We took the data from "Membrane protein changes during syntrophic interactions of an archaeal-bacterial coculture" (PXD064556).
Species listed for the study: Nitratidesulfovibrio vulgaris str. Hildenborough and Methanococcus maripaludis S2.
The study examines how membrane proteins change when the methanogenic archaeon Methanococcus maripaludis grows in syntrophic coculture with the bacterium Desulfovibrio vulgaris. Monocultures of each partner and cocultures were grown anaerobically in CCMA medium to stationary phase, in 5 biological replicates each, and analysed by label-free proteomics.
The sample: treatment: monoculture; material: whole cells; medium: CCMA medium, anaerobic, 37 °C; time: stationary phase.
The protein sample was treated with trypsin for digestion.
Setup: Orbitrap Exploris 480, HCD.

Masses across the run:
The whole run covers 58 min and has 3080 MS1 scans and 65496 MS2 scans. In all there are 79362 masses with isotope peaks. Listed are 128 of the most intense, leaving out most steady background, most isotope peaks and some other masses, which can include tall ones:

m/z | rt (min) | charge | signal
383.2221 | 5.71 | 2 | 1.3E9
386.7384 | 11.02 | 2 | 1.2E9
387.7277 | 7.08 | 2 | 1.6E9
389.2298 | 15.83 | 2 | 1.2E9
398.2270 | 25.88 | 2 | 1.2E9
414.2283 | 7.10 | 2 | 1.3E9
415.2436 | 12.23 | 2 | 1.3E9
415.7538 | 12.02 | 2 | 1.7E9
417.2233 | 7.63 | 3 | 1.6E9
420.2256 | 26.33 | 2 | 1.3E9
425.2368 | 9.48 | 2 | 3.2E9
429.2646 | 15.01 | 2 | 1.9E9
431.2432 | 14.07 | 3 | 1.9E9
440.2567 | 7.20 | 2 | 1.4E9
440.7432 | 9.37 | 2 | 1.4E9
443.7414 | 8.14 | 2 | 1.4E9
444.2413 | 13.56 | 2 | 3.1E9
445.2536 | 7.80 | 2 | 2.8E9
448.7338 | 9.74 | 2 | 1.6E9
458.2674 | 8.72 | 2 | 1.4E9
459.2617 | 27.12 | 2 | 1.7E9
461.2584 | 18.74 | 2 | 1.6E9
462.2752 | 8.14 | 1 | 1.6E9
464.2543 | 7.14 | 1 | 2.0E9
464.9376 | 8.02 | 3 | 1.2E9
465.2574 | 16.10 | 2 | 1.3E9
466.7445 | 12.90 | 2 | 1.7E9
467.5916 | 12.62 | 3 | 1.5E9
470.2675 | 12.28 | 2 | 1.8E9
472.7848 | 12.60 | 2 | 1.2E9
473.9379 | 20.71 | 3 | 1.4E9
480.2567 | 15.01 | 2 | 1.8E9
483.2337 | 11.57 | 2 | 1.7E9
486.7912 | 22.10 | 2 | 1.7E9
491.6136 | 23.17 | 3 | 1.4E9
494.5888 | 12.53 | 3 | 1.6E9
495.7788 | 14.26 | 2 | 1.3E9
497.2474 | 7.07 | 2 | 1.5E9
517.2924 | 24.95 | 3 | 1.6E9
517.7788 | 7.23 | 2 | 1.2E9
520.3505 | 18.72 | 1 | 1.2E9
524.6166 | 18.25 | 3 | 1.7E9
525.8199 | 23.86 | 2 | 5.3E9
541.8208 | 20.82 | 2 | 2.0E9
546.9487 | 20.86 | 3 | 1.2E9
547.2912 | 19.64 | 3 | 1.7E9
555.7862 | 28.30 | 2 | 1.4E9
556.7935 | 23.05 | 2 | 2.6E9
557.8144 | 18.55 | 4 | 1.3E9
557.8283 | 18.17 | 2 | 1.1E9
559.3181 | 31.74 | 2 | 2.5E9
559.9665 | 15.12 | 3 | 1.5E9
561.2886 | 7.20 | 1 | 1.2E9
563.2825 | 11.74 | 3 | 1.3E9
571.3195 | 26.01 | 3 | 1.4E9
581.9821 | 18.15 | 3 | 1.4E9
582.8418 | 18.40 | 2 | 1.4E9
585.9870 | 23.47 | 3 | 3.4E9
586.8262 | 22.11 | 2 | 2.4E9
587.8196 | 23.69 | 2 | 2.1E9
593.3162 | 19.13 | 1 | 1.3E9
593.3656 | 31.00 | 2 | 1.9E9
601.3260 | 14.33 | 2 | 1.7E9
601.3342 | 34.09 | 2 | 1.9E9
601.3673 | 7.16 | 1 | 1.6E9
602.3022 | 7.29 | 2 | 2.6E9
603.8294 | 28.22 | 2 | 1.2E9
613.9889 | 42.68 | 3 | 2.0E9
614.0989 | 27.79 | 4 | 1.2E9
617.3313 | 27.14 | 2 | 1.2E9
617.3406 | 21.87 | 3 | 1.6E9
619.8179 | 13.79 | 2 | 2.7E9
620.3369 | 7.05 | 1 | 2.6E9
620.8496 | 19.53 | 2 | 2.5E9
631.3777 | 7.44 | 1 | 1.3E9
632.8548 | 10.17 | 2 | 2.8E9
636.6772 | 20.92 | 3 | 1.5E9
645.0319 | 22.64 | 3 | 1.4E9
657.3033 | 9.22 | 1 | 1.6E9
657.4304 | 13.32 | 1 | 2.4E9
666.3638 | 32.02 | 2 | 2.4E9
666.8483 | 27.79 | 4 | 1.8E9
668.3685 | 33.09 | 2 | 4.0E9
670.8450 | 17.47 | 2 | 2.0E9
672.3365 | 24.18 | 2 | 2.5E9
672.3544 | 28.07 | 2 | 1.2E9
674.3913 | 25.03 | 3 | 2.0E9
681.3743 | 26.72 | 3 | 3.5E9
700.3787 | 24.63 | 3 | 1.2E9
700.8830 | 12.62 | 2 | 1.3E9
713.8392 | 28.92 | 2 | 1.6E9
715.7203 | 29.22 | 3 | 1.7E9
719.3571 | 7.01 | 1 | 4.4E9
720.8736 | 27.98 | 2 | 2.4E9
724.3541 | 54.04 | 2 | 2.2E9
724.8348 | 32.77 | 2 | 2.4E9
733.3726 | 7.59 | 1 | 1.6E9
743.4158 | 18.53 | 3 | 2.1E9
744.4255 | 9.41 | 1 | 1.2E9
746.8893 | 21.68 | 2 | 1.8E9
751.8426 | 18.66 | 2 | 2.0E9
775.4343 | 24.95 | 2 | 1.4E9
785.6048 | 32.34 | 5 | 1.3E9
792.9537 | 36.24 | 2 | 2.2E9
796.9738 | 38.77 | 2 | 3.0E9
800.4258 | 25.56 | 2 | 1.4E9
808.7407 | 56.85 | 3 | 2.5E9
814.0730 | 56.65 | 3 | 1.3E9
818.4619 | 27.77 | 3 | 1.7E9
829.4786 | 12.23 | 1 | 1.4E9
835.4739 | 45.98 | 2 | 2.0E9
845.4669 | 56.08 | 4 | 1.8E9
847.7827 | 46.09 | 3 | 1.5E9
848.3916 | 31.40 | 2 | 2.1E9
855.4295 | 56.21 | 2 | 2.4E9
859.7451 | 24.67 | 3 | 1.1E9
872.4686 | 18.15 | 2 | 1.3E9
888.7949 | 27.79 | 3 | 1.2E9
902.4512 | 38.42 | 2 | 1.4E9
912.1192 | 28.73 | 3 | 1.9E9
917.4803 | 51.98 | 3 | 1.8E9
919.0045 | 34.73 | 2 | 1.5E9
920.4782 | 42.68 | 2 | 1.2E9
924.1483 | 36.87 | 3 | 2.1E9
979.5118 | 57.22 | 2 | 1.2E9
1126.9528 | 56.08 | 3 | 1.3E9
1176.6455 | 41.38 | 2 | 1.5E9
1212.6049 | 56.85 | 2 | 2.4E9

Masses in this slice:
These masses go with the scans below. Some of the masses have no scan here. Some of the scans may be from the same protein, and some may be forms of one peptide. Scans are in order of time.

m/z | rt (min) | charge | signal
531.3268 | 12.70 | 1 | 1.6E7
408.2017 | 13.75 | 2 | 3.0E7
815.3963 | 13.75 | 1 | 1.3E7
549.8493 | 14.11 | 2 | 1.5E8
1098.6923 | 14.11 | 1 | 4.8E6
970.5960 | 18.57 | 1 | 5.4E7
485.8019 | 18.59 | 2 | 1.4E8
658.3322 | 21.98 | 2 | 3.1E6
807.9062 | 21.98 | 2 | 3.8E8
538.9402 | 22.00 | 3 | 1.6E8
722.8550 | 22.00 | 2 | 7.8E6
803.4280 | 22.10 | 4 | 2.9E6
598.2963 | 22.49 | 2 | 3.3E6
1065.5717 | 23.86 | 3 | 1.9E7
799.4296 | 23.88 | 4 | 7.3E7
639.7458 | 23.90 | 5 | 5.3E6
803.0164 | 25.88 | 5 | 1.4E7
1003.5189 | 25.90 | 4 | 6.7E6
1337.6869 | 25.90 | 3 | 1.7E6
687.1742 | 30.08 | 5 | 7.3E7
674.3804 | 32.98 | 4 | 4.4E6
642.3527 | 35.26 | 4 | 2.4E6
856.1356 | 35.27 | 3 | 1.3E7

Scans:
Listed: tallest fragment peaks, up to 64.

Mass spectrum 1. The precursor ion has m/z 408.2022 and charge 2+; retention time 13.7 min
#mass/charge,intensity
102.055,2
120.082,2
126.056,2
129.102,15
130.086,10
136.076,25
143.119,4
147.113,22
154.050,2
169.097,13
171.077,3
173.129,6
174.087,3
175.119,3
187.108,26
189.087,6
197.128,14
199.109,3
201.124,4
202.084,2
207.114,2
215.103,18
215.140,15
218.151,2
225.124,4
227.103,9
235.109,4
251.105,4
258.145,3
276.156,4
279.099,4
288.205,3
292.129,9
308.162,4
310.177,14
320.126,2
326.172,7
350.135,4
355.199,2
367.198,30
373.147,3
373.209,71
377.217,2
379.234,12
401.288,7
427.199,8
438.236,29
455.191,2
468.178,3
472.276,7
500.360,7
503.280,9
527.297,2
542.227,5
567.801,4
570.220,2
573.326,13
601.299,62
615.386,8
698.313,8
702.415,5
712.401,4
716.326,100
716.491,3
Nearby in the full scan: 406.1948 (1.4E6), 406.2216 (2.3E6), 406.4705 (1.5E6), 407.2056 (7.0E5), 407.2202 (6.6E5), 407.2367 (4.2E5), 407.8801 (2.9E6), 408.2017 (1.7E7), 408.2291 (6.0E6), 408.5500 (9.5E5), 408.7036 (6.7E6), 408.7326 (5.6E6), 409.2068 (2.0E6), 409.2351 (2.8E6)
Candidate: VDYAGYK
Assignment confidence: 0.99
Source protein: Large ribosomal subunit protein uL24 (rpl24, Q6LXE2)
Explained peaks: 147.113 [y1], 310.177 [y2], 367.198 [y3], 438.236 [y4], 601.299 [y5], 716.326 [y6], 215.103 [b2], 129.102 [y1-H2O], 130.086 [y1-NH3], 698.313 [y6-H2O], 187.108 [a2], 207.114 [int(YA-CO)], 235.109 [int(YA)], 251.105 [int(DY-CO)], 279.099 [int(DY)], 292.129 [int(YAG)], 350.135 [int(DYA)], 455.191 [int(YAGY)], 136.076 [imm. Y]

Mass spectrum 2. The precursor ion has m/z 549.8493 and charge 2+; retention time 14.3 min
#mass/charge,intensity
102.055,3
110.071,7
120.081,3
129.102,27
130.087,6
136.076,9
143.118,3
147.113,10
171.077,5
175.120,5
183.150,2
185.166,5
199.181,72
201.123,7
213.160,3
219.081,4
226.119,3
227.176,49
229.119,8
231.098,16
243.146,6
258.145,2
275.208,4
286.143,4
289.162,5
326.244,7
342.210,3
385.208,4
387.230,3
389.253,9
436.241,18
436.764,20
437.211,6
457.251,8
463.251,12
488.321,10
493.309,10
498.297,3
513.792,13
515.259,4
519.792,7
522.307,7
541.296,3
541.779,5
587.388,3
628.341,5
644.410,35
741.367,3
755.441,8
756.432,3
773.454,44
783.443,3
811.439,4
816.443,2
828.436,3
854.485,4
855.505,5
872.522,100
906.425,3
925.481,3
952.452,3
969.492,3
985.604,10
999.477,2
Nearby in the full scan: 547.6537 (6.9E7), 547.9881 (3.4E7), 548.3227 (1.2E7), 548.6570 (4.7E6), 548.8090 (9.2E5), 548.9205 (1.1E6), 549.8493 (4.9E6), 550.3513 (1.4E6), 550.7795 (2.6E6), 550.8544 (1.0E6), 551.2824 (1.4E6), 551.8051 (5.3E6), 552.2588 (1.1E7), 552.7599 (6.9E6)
Candidate: IIVEGVVNKK
Assignment confidence: 0.99
Source protein: Large ribosomal subunit protein uL24 (rpl24, Q6LXE2)
Explained peaks: 147.113 [y1], 275.208 [y2], 389.253 [y3], 488.321 [y4], 587.388 [y5], 644.410 [y6], 773.454 [y7], 387.230 [y7++], 872.522 [y8], 436.764 [y8++], 985.604 [y9], 493.309 [y9++], 227.176 [b2], 326.244 [b3], 129.102 [y1-H2O], 130.087 [y1-NH3], 755.441 [y7-H2O], 756.432 [y7-NH3], 199.181 [a2], 185.166 [int(IV-CO)], 201.123 [int(VE-CO)], 213.160 [int(IV)], 229.119 [int(VE)], 243.146 [int(NK)], 286.143 [int(VEG)], 385.208 [int(VEGV)], 102.055 [imm. E]

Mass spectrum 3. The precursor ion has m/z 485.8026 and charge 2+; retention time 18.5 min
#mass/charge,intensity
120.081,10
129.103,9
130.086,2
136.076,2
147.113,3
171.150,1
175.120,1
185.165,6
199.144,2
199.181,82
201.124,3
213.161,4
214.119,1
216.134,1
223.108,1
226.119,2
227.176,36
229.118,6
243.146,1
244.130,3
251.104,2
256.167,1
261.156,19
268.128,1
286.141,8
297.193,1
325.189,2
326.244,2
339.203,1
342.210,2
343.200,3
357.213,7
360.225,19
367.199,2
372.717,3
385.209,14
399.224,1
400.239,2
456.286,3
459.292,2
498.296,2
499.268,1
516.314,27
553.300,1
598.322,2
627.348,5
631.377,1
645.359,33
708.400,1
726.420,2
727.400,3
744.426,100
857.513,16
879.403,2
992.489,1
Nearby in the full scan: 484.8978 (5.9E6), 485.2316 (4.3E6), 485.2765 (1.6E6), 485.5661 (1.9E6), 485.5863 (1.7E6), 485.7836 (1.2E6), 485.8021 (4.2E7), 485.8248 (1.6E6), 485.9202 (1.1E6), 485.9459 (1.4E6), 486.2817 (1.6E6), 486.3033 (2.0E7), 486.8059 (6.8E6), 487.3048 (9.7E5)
Against scan 2, the neutral mass is about 128.09 Da lighter. Recurring here: scan 2's b2, b3 and y1. Shifted by that mass: scan 2's y3 to 261.156 (y2 here), y4 to 360.225 (y3 here), y5 to 459.292 (y4 here), y6 to 516.314 (y5 here), y7 to 645.359 (y6 here).
Candidate: IIVEGVVNK
Assignment confidence: 0.99
Source protein: Large ribosomal subunit protein uL24 (rpl24, Q6LXE2)
Explained peaks: 147.113 [y1], 261.156 [y2], 360.225 [y3], 459.292 [y4], 516.314 [y5], 645.359 [y6], 744.426 [y7], 372.717 [y7++], 857.513 [y8], 227.176 [b2], 326.244 [b3], 129.103 [y1-H2O], 130.086 [y1-NH3], 243.146 [y2-H2O], 244.130 [y2-NH3], 343.200 [y3-NH3], 627.348 [y6-H2O], 726.420 [y7-H2O], 727.400 [y7-NH3], 199.181 [a2], 171.150 [int(VV-CO)], 185.165 [int(IV-CO)], 199.144 [int(VV)], 201.124 [int(VE-CO)], 213.161 [int(IV)], 214.119 [int(VN)], 229.118 [int(VE)], 256.167 [int(GVV)], 268.128 [int(VEG-H2O)], 286.141 [int(VEG)], 385.209 [int(VEGV)], 399.224 [int(IVEG)]

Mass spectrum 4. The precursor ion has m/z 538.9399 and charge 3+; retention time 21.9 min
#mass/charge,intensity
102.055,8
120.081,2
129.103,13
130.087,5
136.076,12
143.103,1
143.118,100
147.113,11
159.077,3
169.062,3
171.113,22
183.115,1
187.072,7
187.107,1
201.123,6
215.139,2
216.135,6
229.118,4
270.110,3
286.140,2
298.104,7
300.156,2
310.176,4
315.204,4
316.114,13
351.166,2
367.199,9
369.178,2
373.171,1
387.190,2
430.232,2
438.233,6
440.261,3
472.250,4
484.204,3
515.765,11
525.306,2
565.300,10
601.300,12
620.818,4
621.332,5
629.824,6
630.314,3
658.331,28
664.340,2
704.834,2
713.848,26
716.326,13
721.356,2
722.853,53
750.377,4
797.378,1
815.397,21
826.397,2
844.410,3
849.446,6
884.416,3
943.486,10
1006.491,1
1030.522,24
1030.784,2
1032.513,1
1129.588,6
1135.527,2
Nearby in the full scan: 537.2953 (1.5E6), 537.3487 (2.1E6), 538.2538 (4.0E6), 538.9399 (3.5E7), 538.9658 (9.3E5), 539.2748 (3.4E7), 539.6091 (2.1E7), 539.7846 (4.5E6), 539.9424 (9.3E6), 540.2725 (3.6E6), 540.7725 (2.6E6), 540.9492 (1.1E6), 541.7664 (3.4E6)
Relative to scan 1, the neutral mass is about 799.41 Da heavier. Recurring here: that scan's y1, y2, y3, y4, y5 and y6.
Candidate: GIEGEVSKVDYAGYK
Assignment confidence: 0.99
Source protein: Large ribosomal subunit protein uL24 (rpl24, Q6LXE2)
Explained peaks: 147.113 [y1], 310.176 [y2], 367.199 [y3], 438.233 [y4], 601.300 [y5], 716.326 [y6], 815.397 [y7], 943.486 [y8], 472.250 [y8++], 1030.522 [y9], 515.765 [y9++], 1129.588 [y10], 565.300 [y10++], 629.824 [y11++], 658.331 [y12++], 722.853 [y13++], 171.113 [b2], 300.156 [b3], 129.103 [y1-H2O], 130.087 [y1-NH3], 797.378 [y7-H2O], 620.818 [y11-H2O++], 713.848 [y13-H2O++], 143.118 [a2], 159.077 [int(EG-CO)], 169.062 [int(EG-H2O)], 187.072 [int(EG)], 187.107 [int(VS)], 201.123 [int(EV-CO)], 216.135 [int(SK)], 229.118 [int(EV)], 286.140 [int(GEV)], 298.104 [int(EGE-H2O)], 315.204 [int(VSK)], 316.114 [int(EGE)], 373.171 [int(GEVS)], 430.232 [int(SKVD)], 102.055 [imm. E], 136.076 [imm. Y]

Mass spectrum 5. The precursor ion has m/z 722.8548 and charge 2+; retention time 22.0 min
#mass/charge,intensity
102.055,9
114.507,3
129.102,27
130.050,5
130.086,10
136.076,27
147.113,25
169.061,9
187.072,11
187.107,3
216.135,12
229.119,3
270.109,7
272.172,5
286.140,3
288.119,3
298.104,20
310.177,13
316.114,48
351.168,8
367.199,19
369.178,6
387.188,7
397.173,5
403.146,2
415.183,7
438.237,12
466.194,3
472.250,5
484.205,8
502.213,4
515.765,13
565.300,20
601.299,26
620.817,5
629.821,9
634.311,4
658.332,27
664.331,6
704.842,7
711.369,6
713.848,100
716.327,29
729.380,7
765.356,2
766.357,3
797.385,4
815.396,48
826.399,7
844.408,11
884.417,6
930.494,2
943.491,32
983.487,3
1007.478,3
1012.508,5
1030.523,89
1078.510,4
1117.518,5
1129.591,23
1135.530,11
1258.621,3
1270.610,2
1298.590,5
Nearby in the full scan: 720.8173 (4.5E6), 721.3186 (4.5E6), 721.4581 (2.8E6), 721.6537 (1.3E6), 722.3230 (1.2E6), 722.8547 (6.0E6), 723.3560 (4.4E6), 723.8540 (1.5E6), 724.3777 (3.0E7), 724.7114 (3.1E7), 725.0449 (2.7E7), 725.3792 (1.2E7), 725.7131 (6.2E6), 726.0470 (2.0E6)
Against scan 4, the neutral mass is about 170.10 Da lighter. The two peak together, so the shorter may have broken off the longer in the ion source. Recurring here: that scan's y8, y8++, y9, y9++, y10, y10++, y11++ and y12++.
Candidate: EGEVSKVDYAGYK
Assignment confidence: 0.99
Source protein: Large ribosomal subunit protein uL24 (rpl24, Q6LXE2)
Explained peaks: 147.113 [y1], 310.177 [y2], 367.199 [y3], 438.237 [y4], 601.299 [y5], 716.327 [y6], 815.396 [y7], 943.491 [y8], 472.250 [y8++], 1030.523 [y9], 515.765 [y9++], 1129.591 [y10], 565.300 [y10++], 629.821 [y11++], 658.332 [y12++], 187.072 [b2], 316.114 [b3], 415.183 [b4], 502.213 [b5], 729.380 [b7], 844.408 [b8], 1007.478 [b9], 1078.510 [b10], 1135.530 [b11], 1298.590 [b12], 129.102 [y1-H2O], 130.086 [y1-NH3], 797.385 [y7-H2O], 1012.508 [y9-H2O], 620.817 [y11-H2O++], 169.061 [b2-H2O], 298.104 [b3-H2O], 397.173 [b4-H2O], 484.205 [b5-H2O], 711.369 [b7-H2O], 826.399 [b8-H2O], 1117.518 [b11-H2O], 102.055 [a1], 288.119 [a3], 387.188 [a4], 713.848 [precursor-H2O++], 187.107 [int(VS)], 216.135 [int(SK)], 229.119 [int(EV)], 286.140 [int(GEV)], 136.076 [imm. Y]

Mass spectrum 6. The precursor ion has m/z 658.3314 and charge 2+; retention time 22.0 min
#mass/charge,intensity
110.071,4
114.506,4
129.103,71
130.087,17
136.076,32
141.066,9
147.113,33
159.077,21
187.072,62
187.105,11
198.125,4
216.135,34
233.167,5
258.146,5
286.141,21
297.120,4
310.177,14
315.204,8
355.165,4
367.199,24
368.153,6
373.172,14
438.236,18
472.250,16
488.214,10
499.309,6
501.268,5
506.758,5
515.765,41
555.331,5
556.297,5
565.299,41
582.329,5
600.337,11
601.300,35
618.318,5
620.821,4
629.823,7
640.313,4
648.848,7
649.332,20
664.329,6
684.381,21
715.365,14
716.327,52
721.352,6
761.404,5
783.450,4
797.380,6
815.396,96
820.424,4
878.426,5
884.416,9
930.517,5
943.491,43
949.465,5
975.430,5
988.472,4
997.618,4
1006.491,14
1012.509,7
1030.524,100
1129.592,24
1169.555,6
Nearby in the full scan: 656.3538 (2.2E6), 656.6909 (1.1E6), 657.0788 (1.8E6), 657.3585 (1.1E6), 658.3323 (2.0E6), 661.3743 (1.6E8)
Against scan 5, the neutral mass is about 129.05 Da lighter. The two peak together, so the shorter may have broken off the longer in the ion source. Shared peaks include scan 5's y7, y8, y8++, y9, y9++, y10, y10++ and y11++. Shifted by that mass: that scan's b3 to 187.072 (b2 here), b4 to 286.141 (b3 here), b5 to 373.172 (b4 here), b7 to 600.337 (b6 here), b8 to 715.365 (b7 here).
Candidate: GEVSKVDYAGYK
Assignment confidence: 0.99
Source protein: Large ribosomal subunit protein uL24 (rpl24, Q6LXE2)
Explained peaks: 147.113 [y1], 310.177 [y2], 367.199 [y3], 438.236 [y4], 601.300 [y5], 716.327 [y6], 815.396 [y7], 943.491 [y8], 472.250 [y8++], 1030.524 [y9], 515.765 [y9++], 1129.592 [y10], 565.299 [y10++], 629.823 [y11++], 187.072 [b2], 286.141 [b3], 373.172 [b4], 501.268 [b5], 600.337 [b6], 715.365 [b7], 878.426 [b8], 949.465 [b9], 1006.491 [b10], 1169.555 [b11], 129.103 [y1-H2O], 130.087 [y1-NH3], 797.380 [y7-H2O], 1012.509 [y9-H2O], 506.758 [y9-H2O++], 556.297 [y10-H2O++], 620.821 [y11-H2O++], 355.165 [b4-H2O], 582.329 [b6-H2O], 988.472 [b10-H2O], 159.077 [a2], 258.146 [a3], 649.332 [precursor-H2O++], 198.125 [int(SK-H2O)], 216.135 [int(SK)], 315.204 [int(VSK)], 136.076 [imm. Y]

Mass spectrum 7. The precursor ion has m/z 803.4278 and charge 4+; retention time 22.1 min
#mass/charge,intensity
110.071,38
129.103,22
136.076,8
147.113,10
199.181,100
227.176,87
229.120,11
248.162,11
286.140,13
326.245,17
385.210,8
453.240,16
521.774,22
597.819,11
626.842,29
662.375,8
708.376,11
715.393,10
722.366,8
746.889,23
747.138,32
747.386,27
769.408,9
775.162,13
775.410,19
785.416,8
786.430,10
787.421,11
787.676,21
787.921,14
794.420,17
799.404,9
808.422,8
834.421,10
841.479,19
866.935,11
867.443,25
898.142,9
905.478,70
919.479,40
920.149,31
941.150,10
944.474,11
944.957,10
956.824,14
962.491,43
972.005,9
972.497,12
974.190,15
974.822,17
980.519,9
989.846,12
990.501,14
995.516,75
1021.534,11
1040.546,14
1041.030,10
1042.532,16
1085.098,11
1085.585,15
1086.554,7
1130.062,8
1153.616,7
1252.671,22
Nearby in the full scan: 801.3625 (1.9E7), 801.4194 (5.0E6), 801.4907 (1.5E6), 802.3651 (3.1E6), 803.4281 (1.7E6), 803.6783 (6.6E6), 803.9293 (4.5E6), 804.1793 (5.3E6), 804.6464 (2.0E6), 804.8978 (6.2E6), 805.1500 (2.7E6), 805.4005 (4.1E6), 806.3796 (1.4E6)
Compared with scan 2, this peptide measures about 2112.00 Da heavier. The peaks in common include scan 2's b2, b3 and y1.
Candidate: IIVEGVVNKKQDGNETAYPIHPSNVM(+15.99)ITK
Assignment confidence: 0.99
Source protein: Large ribosomal subunit protein uL24 (rpl24, Q6LXE2)
Explained peaks: 147.113 [y1], 248.162 [y2], 808.422 [y7], 905.478 [y8], 453.240 [y8++], 1042.532 [y9], 521.774 [y9++], 1252.671 [y11], 626.842 [y11++], 708.376 [y12++], 794.420 [y14++], 944.474 [y17++], 1130.062 [y20++], 834.421 [y22+++], 867.443 [y23+++], 919.479 [y25+++], 962.491 [y26+++], 995.516 [y27+++], 746.889 [y27++++], 775.162 [y28++++], 227.176 [b2], 326.245 [b3], 1085.098 [b20++], 1153.616 [b21++], 769.408 [b21+++], 129.103 [y1-H2O], 841.479 [y8-CH4SO], 785.416 [y14-H2O++], 199.181 [a2], 229.120 [int(VE)], 286.140 [int(VEG)], 385.210 [int(VEGV)], 110.071 [imm. H], 136.076 [imm. Y], 747.138 [y27++++ M+1], 747.386 [y27++++ M+2], 775.410 [y28++++ M+1]

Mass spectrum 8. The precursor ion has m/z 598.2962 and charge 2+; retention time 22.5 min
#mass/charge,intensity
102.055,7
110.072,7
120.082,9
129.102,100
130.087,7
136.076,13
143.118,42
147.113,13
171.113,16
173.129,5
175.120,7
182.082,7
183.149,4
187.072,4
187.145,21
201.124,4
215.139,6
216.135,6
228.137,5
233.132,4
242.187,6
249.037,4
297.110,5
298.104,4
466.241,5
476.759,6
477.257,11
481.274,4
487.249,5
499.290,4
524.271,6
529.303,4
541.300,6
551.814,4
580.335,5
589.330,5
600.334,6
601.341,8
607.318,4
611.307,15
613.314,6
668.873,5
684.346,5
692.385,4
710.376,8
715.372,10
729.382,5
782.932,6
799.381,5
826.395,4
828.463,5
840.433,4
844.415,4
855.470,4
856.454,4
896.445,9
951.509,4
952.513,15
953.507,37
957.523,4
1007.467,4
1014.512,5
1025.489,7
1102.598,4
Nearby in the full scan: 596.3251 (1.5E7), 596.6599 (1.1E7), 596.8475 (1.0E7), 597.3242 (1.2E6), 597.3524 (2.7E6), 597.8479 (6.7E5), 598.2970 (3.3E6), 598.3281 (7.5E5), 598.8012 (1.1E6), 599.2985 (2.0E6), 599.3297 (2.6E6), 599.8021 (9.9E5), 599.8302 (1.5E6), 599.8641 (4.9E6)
Compared with scan 4, the neutral mass is about 419.22 Da lighter. Shared peaks include that scan's b2. Moved by the same mass: that scan's y5 to 182.082 (y1 here), y6 to 297.110 (y2 here), y8 to 524.271 (y4 here), y9 to 611.307 (y5 here), y10 to 710.376 (y6 here).
Candidate: GIEGEVSKVDY
Assignment confidence: 0.99
Source protein: Large ribosomal subunit protein uL24 (rpl24, Q6LXE2)
Explained peaks: 182.082 [y1], 297.110 [y2], 524.271 [y4], 611.307 [y5], 710.376 [y6], 896.445 [y8], 1025.489 [y9], 171.113 [b2], 1014.512 [b10], 1007.467 [y9-H2O], 143.118 [a2], 102.055 [imm. E], 136.076 [imm. Y]

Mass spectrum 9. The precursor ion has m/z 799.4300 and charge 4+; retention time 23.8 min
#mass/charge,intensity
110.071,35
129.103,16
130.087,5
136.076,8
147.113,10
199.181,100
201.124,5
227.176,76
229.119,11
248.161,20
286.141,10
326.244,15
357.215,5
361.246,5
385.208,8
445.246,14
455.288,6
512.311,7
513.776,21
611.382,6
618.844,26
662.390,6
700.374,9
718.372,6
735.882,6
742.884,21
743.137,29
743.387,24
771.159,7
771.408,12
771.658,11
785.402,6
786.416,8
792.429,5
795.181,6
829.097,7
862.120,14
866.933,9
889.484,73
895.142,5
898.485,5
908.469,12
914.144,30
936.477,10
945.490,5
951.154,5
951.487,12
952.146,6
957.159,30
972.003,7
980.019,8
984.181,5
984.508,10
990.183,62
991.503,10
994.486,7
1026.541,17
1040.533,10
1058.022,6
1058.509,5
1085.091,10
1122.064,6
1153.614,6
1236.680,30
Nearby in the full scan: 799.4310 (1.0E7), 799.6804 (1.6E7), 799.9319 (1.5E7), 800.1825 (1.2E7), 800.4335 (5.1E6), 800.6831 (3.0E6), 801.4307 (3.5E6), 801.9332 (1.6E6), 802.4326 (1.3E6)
Compared with scan 7, this peptide measures about 15.99 Da lighter. The peaks in common include scan 7's b2, b3, b20++, b21++, y1 and y2. Shifted by that mass, divided by the ion's charge: that scan's y7 to 792.429, y8 to 889.484, y8++ to 445.246, y9 to 1026.541, y9++ to 513.776.
Candidate: IIVEGVVNKKQDGNETAYPIHPSNVMITK
Assignment confidence: 0.99
Source protein: Large ribosomal subunit protein uL24 (rpl24, Q6LXE2)
Explained peaks: 147.113 [y1], 248.161 [y2], 361.246 [y3], 792.429 [y7], 889.484 [y8], 445.246 [y8++], 1026.541 [y9], 513.776 [y9++], 1236.680 [y11], 618.844 [y11++], 700.374 [y12++], 786.416 [y14++], 936.477 [y17++], 1058.022 [y19++], 1122.064 [y20++], 829.097 [y22+++], 862.120 [y23+++], 895.142 [y24+++], 914.144 [y25+++], 957.159 [y26+++], 990.183 [y27+++], 742.884 [y27++++], 771.159 [y28++++], 227.176 [b2], 326.244 [b3], 455.288 [b4], 512.311 [b5], 611.382 [b6], 662.390 [b12++], 898.485 [b17++], 980.019 [b18++], 1085.091 [b20++], 1153.614 [b21++], 945.490 [b26+++], 129.103 [y1-H2O], 130.087 [y1-NH3], 199.181 [a2], 795.181 [precursor-NH3++++], 201.124 [int(VE-CO)], 229.119 [int(VE)], 286.141 [int(VEG)], 385.208 [int(VEGV)], 110.071 [imm. H], 136.076 [imm. Y], 743.137 [y27++++ M+1], 743.387 [y27++++ M+2], 771.408 [y28++++ M+1], 771.658 [y28++++ M+2]

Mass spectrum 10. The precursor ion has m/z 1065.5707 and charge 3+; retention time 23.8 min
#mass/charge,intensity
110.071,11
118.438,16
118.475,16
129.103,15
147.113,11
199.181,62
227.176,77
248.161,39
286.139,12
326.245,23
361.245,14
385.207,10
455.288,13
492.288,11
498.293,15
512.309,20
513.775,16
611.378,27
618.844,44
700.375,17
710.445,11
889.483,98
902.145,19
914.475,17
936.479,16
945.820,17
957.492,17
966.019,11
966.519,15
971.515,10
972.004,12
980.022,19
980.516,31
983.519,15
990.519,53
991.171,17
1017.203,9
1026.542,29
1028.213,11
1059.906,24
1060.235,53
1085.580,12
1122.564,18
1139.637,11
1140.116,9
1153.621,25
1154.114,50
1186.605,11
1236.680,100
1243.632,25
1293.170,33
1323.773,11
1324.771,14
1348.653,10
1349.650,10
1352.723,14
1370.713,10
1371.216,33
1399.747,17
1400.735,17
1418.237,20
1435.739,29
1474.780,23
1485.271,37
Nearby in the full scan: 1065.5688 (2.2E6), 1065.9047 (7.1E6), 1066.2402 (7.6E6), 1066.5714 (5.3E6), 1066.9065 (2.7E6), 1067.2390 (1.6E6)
Same neutral mass as scan 9, at another charge and at about the same time. Recurring here: scan 9's y3, y8, y9, y9++, y11, y11++, y12++ and y17++.
Candidate: IIVEGVVNKKQDGNETAYPIHPSNVMITK
Assignment confidence: 0.99
Source protein: Large ribosomal subunit protein uL24 (rpl24, Q6LXE2)
Explained peaks: 147.113 [y1], 248.161 [y2], 361.245 [y3], 492.288 [y4], 889.483 [y8], 1026.542 [y9], 513.775 [y9++], 1139.637 [y10], 1236.680 [y11], 618.844 [y11++], 1399.747 [y12], 700.375 [y12++], 936.479 [y17++], 1370.713 [y25++], 227.176 [b2], 326.245 [b3], 455.288 [b4], 512.309 [b5], 611.378 [b6], 710.445 [b7], 1323.773 [b12], 980.022 [b18++], 1153.621 [b21++], 129.103 [y1-H2O], 199.181 [a2], 286.139 [int(VEG)], 385.207 [int(VEGV)], 110.071 [imm. H], 980.516 [b18++ M+1], 1154.114 [b21++ M+1], 1324.771 [b12 M+1]

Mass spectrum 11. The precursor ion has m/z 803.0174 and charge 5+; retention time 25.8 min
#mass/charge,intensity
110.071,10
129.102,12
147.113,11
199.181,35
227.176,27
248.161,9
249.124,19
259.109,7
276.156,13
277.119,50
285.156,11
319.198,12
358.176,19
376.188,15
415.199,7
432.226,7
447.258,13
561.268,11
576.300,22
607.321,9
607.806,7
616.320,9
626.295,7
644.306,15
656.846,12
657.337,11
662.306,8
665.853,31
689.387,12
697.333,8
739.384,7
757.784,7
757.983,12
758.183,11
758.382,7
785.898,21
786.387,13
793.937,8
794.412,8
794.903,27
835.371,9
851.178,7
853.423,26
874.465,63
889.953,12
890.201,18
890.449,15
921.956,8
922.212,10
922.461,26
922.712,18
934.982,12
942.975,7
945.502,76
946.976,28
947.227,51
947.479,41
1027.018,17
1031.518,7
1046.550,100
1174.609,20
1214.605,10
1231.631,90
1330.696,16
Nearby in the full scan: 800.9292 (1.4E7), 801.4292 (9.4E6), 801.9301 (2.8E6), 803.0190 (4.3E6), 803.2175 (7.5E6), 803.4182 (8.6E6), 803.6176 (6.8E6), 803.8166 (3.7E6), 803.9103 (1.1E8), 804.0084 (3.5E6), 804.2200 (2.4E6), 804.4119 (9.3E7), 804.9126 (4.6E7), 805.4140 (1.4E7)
Relative to scan 9, the neutral mass is about 816.36 Da heavier. The peaks in common include that scan's b2, b26+++ and y1. Shifted by that mass, divided by the ion's charge: that scan's y8++ to 853.423 (y15++ here), y9++ to 921.956 (y16++ here), y11++ to 1027.018 (y18++ here).
Candidate: IIVEGVVNKKQDGNETAYPIHPSNVMITKLDESDEK
Assignment confidence: 0.60
Alternatives: other (confidence 0.40)
Source protein: Large ribosomal subunit protein uL24 (rpl24, Q6LXE2), if the peptide is right
Explained peaks: 147.113 [y1], 276.156 [y2], 835.371 [y7], 853.423 [y15++], 921.956 [y16++], 1027.018 [y18++], 757.784 [y34^5], 227.176 [b2], 945.502 [b26+++], 129.102 [y1-H2O], 199.181 [a2], 110.071 [imm. H], 757.983 [y34^5 M+1], 758.183 [y34^5 M+2], 758.382 [y34^5 M+3]
Looks chimeric with: EFVGQTAANIEQATK [z=2] - 248.161 [y2], 277.119 [b2], 319.198 [y3], 376.188 [b3], 447.258 [y4], 561.268 [b5], 576.300 [y5], 689.387 [y6], 874.465 [y8], 1031.518 [b10], 1046.550 [y10], 1174.609 [y11], 1231.631 [y12], 1330.696 [y13]

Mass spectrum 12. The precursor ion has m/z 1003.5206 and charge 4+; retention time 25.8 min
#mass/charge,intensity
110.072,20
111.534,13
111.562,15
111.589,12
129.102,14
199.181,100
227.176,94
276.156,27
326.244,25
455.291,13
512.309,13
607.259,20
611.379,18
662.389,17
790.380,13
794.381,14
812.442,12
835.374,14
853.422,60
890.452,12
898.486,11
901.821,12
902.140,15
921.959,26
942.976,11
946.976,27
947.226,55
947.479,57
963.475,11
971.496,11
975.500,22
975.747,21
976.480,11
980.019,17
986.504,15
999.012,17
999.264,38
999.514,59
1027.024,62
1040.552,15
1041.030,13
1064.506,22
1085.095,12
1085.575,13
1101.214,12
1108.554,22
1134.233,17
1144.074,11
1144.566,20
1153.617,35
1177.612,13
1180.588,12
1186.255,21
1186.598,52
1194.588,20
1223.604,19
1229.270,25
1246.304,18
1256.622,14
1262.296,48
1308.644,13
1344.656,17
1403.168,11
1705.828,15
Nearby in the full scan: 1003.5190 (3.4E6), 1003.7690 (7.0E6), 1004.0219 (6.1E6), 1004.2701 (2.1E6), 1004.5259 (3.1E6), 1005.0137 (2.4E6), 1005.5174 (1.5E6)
Relative to scan 9, the neutral mass is about 816.36 Da heavier. The peaks in common include scan 9's b4, b5, b6, b12++, b17++, b18++, b20++ and b21++. Shifted by that mass, divided by the ion's charge: that scan's y1 to 963.475 (y8 here), y2 to 1064.506 (y9 here), y3 to 1177.612 (y10 here), y8 to 1705.828 (y15 here), y8++ to 853.422 (y15++ here).
Candidate: IIVEGVVNKKQDGNETAYPIHPSNVMITKLDESDEK
Assignment confidence: 0.99
Source protein: Large ribosomal subunit protein uL24 (rpl24, Q6LXE2)
Explained peaks: 276.156 [y2], 607.259 [y5], 835.374 [y7], 963.475 [y8], 1064.506 [y9], 1177.612 [y10], 1308.644 [y11], 1705.828 [y15], 853.422 [y15++], 921.959 [y16++], 1027.024 [y18++], 1108.554 [y19++], 1144.074 [y20++], 1194.588 [y21++], 1344.656 [y24++], 1101.214 [y29+++], 1134.233 [y30+++], 1186.255 [y32+++], 1229.270 [y33+++], 1262.296 [y34+++], 946.976 [y34++++], 227.176 [b2], 326.244 [b3], 455.291 [b4], 512.309 [b5], 611.379 [b6], 662.389 [b12++], 812.442 [b15++], 898.486 [b17++], 980.019 [b18++], 1085.095 [b20++], 1153.617 [b21++], 901.821 [b25+++], 129.102 [y1-H2O], 971.496 [b18-NH3++], 199.181 [a2], 999.012 [precursor-H2O++++], 999.264 [precursor-NH3++++], 110.072 [imm. H], 947.226 [y34++++ M+1], 947.479 [y34++++ M+2], 999.514 [precursor-NH3++++ M+1], 1144.566 [y20++ M+1], 1186.598 [y32+++ M+1]

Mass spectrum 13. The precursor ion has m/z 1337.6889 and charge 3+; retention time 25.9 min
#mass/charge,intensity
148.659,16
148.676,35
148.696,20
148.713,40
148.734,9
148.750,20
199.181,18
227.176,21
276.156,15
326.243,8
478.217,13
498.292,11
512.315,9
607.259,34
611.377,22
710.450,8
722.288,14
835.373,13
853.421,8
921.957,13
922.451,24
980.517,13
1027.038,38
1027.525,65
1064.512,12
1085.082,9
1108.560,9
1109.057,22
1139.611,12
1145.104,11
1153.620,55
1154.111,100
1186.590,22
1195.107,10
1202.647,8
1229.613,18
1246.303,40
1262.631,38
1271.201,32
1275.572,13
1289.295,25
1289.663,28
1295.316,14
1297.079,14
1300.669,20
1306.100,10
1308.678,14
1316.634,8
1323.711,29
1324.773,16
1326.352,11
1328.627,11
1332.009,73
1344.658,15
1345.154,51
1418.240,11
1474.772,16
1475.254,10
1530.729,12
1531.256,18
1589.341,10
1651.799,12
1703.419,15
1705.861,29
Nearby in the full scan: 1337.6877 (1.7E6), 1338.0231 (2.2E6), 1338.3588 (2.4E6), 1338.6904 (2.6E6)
The same neutral mass as scan 12, in a different charge state and at about the same time. Recurring here: that scan's y7, y9, y15, y15++, y16++, y18++, y19++ and y24++.
Candidate: IIVEGVVNKKQDGNETAYPIHPSNVMITKLDESDEK
Assignment confidence: 0.90
Source protein: Large ribosomal subunit protein uL24 (rpl24, Q6LXE2)
Explained peaks: 276.156 [y2], 478.217 [y4], 607.259 [y5], 722.288 [y6], 835.373 [y7], 1064.512 [y9], 1705.861 [y15], 853.421 [y15++], 921.957 [y16++], 1027.038 [y18++], 1108.560 [y19++], 1344.658 [y24++], 227.176 [b2], 326.243 [b3], 512.315 [b5], 611.377 [b6], 710.450 [b7], 1085.082 [b20++], 1153.620 [b21++], 1145.104 [b21-NH3++], 199.181 [a2], 1332.009 [precursor-NH3+++], 922.451 [y16++ M+1], 1109.057 [y19++ M+1]

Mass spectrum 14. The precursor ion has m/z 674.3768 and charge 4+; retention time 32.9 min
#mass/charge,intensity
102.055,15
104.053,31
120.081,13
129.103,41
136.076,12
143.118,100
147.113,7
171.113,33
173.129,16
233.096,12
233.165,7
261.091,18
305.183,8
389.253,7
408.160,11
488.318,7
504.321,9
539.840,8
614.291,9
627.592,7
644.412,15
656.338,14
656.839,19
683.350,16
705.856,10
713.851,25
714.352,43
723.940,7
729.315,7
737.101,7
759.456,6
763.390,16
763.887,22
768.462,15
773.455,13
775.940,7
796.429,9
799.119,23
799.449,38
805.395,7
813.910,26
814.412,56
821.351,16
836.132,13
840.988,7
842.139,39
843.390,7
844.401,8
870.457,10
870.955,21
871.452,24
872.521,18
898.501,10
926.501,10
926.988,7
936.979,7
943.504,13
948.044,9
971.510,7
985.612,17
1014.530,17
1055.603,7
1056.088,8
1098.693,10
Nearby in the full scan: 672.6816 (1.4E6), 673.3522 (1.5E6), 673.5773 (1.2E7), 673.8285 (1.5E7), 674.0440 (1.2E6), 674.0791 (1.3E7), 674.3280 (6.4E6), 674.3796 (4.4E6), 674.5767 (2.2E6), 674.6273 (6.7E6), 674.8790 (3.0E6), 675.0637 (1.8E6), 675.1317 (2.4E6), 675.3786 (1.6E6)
Relative to scan 4, the neutral mass is about 1079.68 Da heavier. Shared peaks include scan 4's b2 and y1. Shifted by that mass, divided by the ion's charge: that scan's y9++ to 1055.603 (y19++ here).
Candidate: GIEGEVSKVDYAGYKIIVEGVVNKK
Assignment confidence: 0.99
Source protein: Large ribosomal subunit protein uL24 (rpl24, Q6LXE2)
Explained peaks: 147.113 [y1], 389.253 [y3], 488.318 [y4], 644.412 [y6], 773.455 [y7], 872.521 [y8], 985.612 [y9], 1098.693 [y10], 723.940 [y13++], 759.456 [y14++], 840.988 [y15++], 898.501 [y16++], 948.044 [y17++], 1055.603 [y19++], 737.101 [y20+++], 799.119 [y22+++], 842.139 [y23+++], 171.113 [b2], 1014.530 [b10], 129.103 [y1-H2O], 143.118 [a2], 102.055 [imm. E], 136.076 [imm. Y], 799.449 [y22+++ M+1]
Looks chimeric with: MEFLGNEMITVDGGNLKIDGHDASK [z=4] - 261.091 [b2], 305.183 [y3], 408.160 [b3], 614.291 [y6], 729.315 [y7], 821.351 [b7]

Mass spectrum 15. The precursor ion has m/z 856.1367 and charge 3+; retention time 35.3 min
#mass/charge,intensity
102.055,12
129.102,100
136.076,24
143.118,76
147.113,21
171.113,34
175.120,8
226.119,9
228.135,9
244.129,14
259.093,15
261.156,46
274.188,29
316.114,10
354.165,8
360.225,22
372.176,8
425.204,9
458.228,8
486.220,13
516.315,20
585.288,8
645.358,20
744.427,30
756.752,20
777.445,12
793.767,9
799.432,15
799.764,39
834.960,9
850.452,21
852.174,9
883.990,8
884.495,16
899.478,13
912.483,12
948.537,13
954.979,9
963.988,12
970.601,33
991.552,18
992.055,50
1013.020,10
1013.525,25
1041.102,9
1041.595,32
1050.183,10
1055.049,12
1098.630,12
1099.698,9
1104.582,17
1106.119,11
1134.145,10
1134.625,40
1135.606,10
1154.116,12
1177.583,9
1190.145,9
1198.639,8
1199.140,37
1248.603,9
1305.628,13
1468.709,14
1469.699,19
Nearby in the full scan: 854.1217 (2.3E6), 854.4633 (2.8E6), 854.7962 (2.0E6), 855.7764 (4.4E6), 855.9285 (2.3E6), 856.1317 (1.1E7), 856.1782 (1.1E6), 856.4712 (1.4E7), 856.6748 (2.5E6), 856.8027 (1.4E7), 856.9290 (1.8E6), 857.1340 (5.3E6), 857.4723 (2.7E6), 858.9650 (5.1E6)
Against scan 14, this peptide measures about 128.09 Da lighter. Shared peaks include that scan's b2 and y1. Moved by the same mass: that scan's y3 to 261.156 (y2 here), y4 to 360.225 (y3 here), y6 to 516.315 (y5 here), y7 to 645.358 (y6 here), y8 to 744.427 (y7 here).
Candidate: GIEGEVSKVDYAGYKIIVEGVVNK
Assignment confidence: 0.99
Source protein: Large ribosomal subunit protein uL24 (rpl24, Q6LXE2)
Explained peaks: 147.113 [y1], 261.156 [y2], 360.225 [y3], 516.315 [y5], 645.358 [y6], 744.427 [y7], 970.601 [y9], 883.990 [y16++], 991.552 [y18++], 1198.639 [y22++], 799.432 [y22+++], 171.113 [b2], 486.220 [b5], 585.288 [b6], 899.478 [b9], 1177.583 [b11], 1248.603 [b12], 1305.628 [b13], 1468.709 [b14], 129.102 [y1-H2O], 244.129 [y2-NH3], 143.118 [a2], 458.228 [a5], 850.452 [precursor-NH3+++], 316.114 [int(EGE)], 102.055 [imm. E], 136.076 [imm. Y], 799.764 [y22+++ M+1], 884.495 [y16++ M+1]

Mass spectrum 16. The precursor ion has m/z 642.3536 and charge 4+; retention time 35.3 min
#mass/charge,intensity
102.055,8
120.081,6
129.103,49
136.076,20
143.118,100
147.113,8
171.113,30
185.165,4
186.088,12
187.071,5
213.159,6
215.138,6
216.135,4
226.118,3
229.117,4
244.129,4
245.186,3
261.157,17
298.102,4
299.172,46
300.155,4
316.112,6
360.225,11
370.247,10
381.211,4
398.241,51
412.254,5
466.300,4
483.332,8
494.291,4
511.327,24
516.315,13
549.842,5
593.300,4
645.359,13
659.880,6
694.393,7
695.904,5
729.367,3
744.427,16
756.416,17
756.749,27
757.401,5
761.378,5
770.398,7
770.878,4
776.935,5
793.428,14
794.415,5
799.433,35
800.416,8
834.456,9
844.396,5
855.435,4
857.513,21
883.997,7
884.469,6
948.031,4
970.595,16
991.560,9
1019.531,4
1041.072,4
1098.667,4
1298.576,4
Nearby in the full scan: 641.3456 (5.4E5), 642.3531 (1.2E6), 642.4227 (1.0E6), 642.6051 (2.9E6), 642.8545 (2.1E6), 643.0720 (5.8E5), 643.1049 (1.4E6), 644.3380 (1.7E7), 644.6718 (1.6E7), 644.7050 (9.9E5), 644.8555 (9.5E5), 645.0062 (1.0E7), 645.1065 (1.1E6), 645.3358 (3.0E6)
Same neutral mass as scan 15, at another charge and at about the same time. Shared peaks include that scan's y3, y5, y6, y7, y9, y16++, y18++ and y22+++.
Candidate: GIEGEVSKVDYAGYKIIVEGVVNK
Assignment confidence: 0.99
Source protein: Large ribosomal subunit protein uL24 (rpl24, Q6LXE2)
Explained peaks: 147.113 [y1], 261.157 [y2], 360.225 [y3], 516.315 [y5], 645.359 [y6], 744.427 [y7], 857.513 [y8], 970.595 [y9], 1098.667 [y10], 549.842 [y10++], 659.880 [y12++], 776.935 [y14++], 834.456 [y15++], 883.997 [y16++], 948.031 [y17++], 991.560 [y18++], 1041.072 [y19++], 694.393 [y19+++], 756.416 [y21+++], 799.433 [y22+++], 171.113 [b2], 300.155 [b3], 800.416 [b8], 855.435 [b16++], 129.103 [y1-H2O], 244.129 [y2-NH3], 143.118 [a2], 185.165 [int(IV-CO)], 187.071 [int(EG)], 213.159 [int(IV)], 216.135 [int(SK)], 229.117 [int(EV)], 298.102 [int(EGE-H2O)], 316.112 [int(EGE)], 102.055 [imm. E], 136.076 [imm. Y], 756.749 [y21+++ M+1]

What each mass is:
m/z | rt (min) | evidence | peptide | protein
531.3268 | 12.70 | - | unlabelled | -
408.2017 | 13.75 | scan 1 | VDYAGYK | rpl24
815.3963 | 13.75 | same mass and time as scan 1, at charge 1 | VDYAGYK | rpl24
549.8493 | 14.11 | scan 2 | IIVEGVVNKK | rpl24
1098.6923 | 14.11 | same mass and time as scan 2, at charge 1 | IIVEGVVNKK | rpl24
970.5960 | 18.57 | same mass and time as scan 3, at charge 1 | IIVEGVVNK | rpl24
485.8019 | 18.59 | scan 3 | IIVEGVVNK | rpl24
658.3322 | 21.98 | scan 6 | GEVSKVDYAGYK | rpl24
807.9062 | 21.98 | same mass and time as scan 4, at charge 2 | GIEGEVSKVDYAGYK | rpl24
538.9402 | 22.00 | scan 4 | GIEGEVSKVDYAGYK | rpl24
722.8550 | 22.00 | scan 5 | EGEVSKVDYAGYK | rpl24
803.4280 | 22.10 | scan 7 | IIVEGVVNKKQDGNETAYPIHPSNVM(+15.99)ITK | rpl24
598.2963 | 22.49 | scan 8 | GIEGEVSKVDY | rpl24
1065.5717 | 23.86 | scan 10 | IIVEGVVNKKQDGNETAYPIHPSNVMITK | rpl24
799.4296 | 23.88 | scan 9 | IIVEGVVNKKQDGNETAYPIHPSNVMITK | rpl24
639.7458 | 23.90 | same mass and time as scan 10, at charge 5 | IIVEGVVNKKQDGNETAYPIHPSNVMITK | rpl24
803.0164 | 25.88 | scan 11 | IIVEGVVNKKQDGNETAYPIHPSNVMITKLDESDEK (uncertain) | rpl24, if the peptide is right
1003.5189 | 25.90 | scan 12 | IIVEGVVNKKQDGNETAYPIHPSNVMITKLDESDEK | rpl24
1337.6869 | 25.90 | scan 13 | IIVEGVVNKKQDGNETAYPIHPSNVMITKLDESDEK | rpl24
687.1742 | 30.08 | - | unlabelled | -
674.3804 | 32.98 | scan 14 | GIEGEVSKVDYAGYKIIVEGVVNKK | rpl24
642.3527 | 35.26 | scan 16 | GIEGEVSKVDYAGYKIIVEGVVNK | rpl24
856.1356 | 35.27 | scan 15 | GIEGEVSKVDYAGYKIIVEGVVNK | rpl24

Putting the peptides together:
- Scans 1, 2, 3, 4, 5, 6, 7, 8, 9, 10, 12, 13, 14, 15 and 16: 11 peptides of Large ribosomal subunit protein uL24 (rpl24, Q6LXE2). These scans cover residues 62-112 of its 119 residues. Scan 11 may belong here too.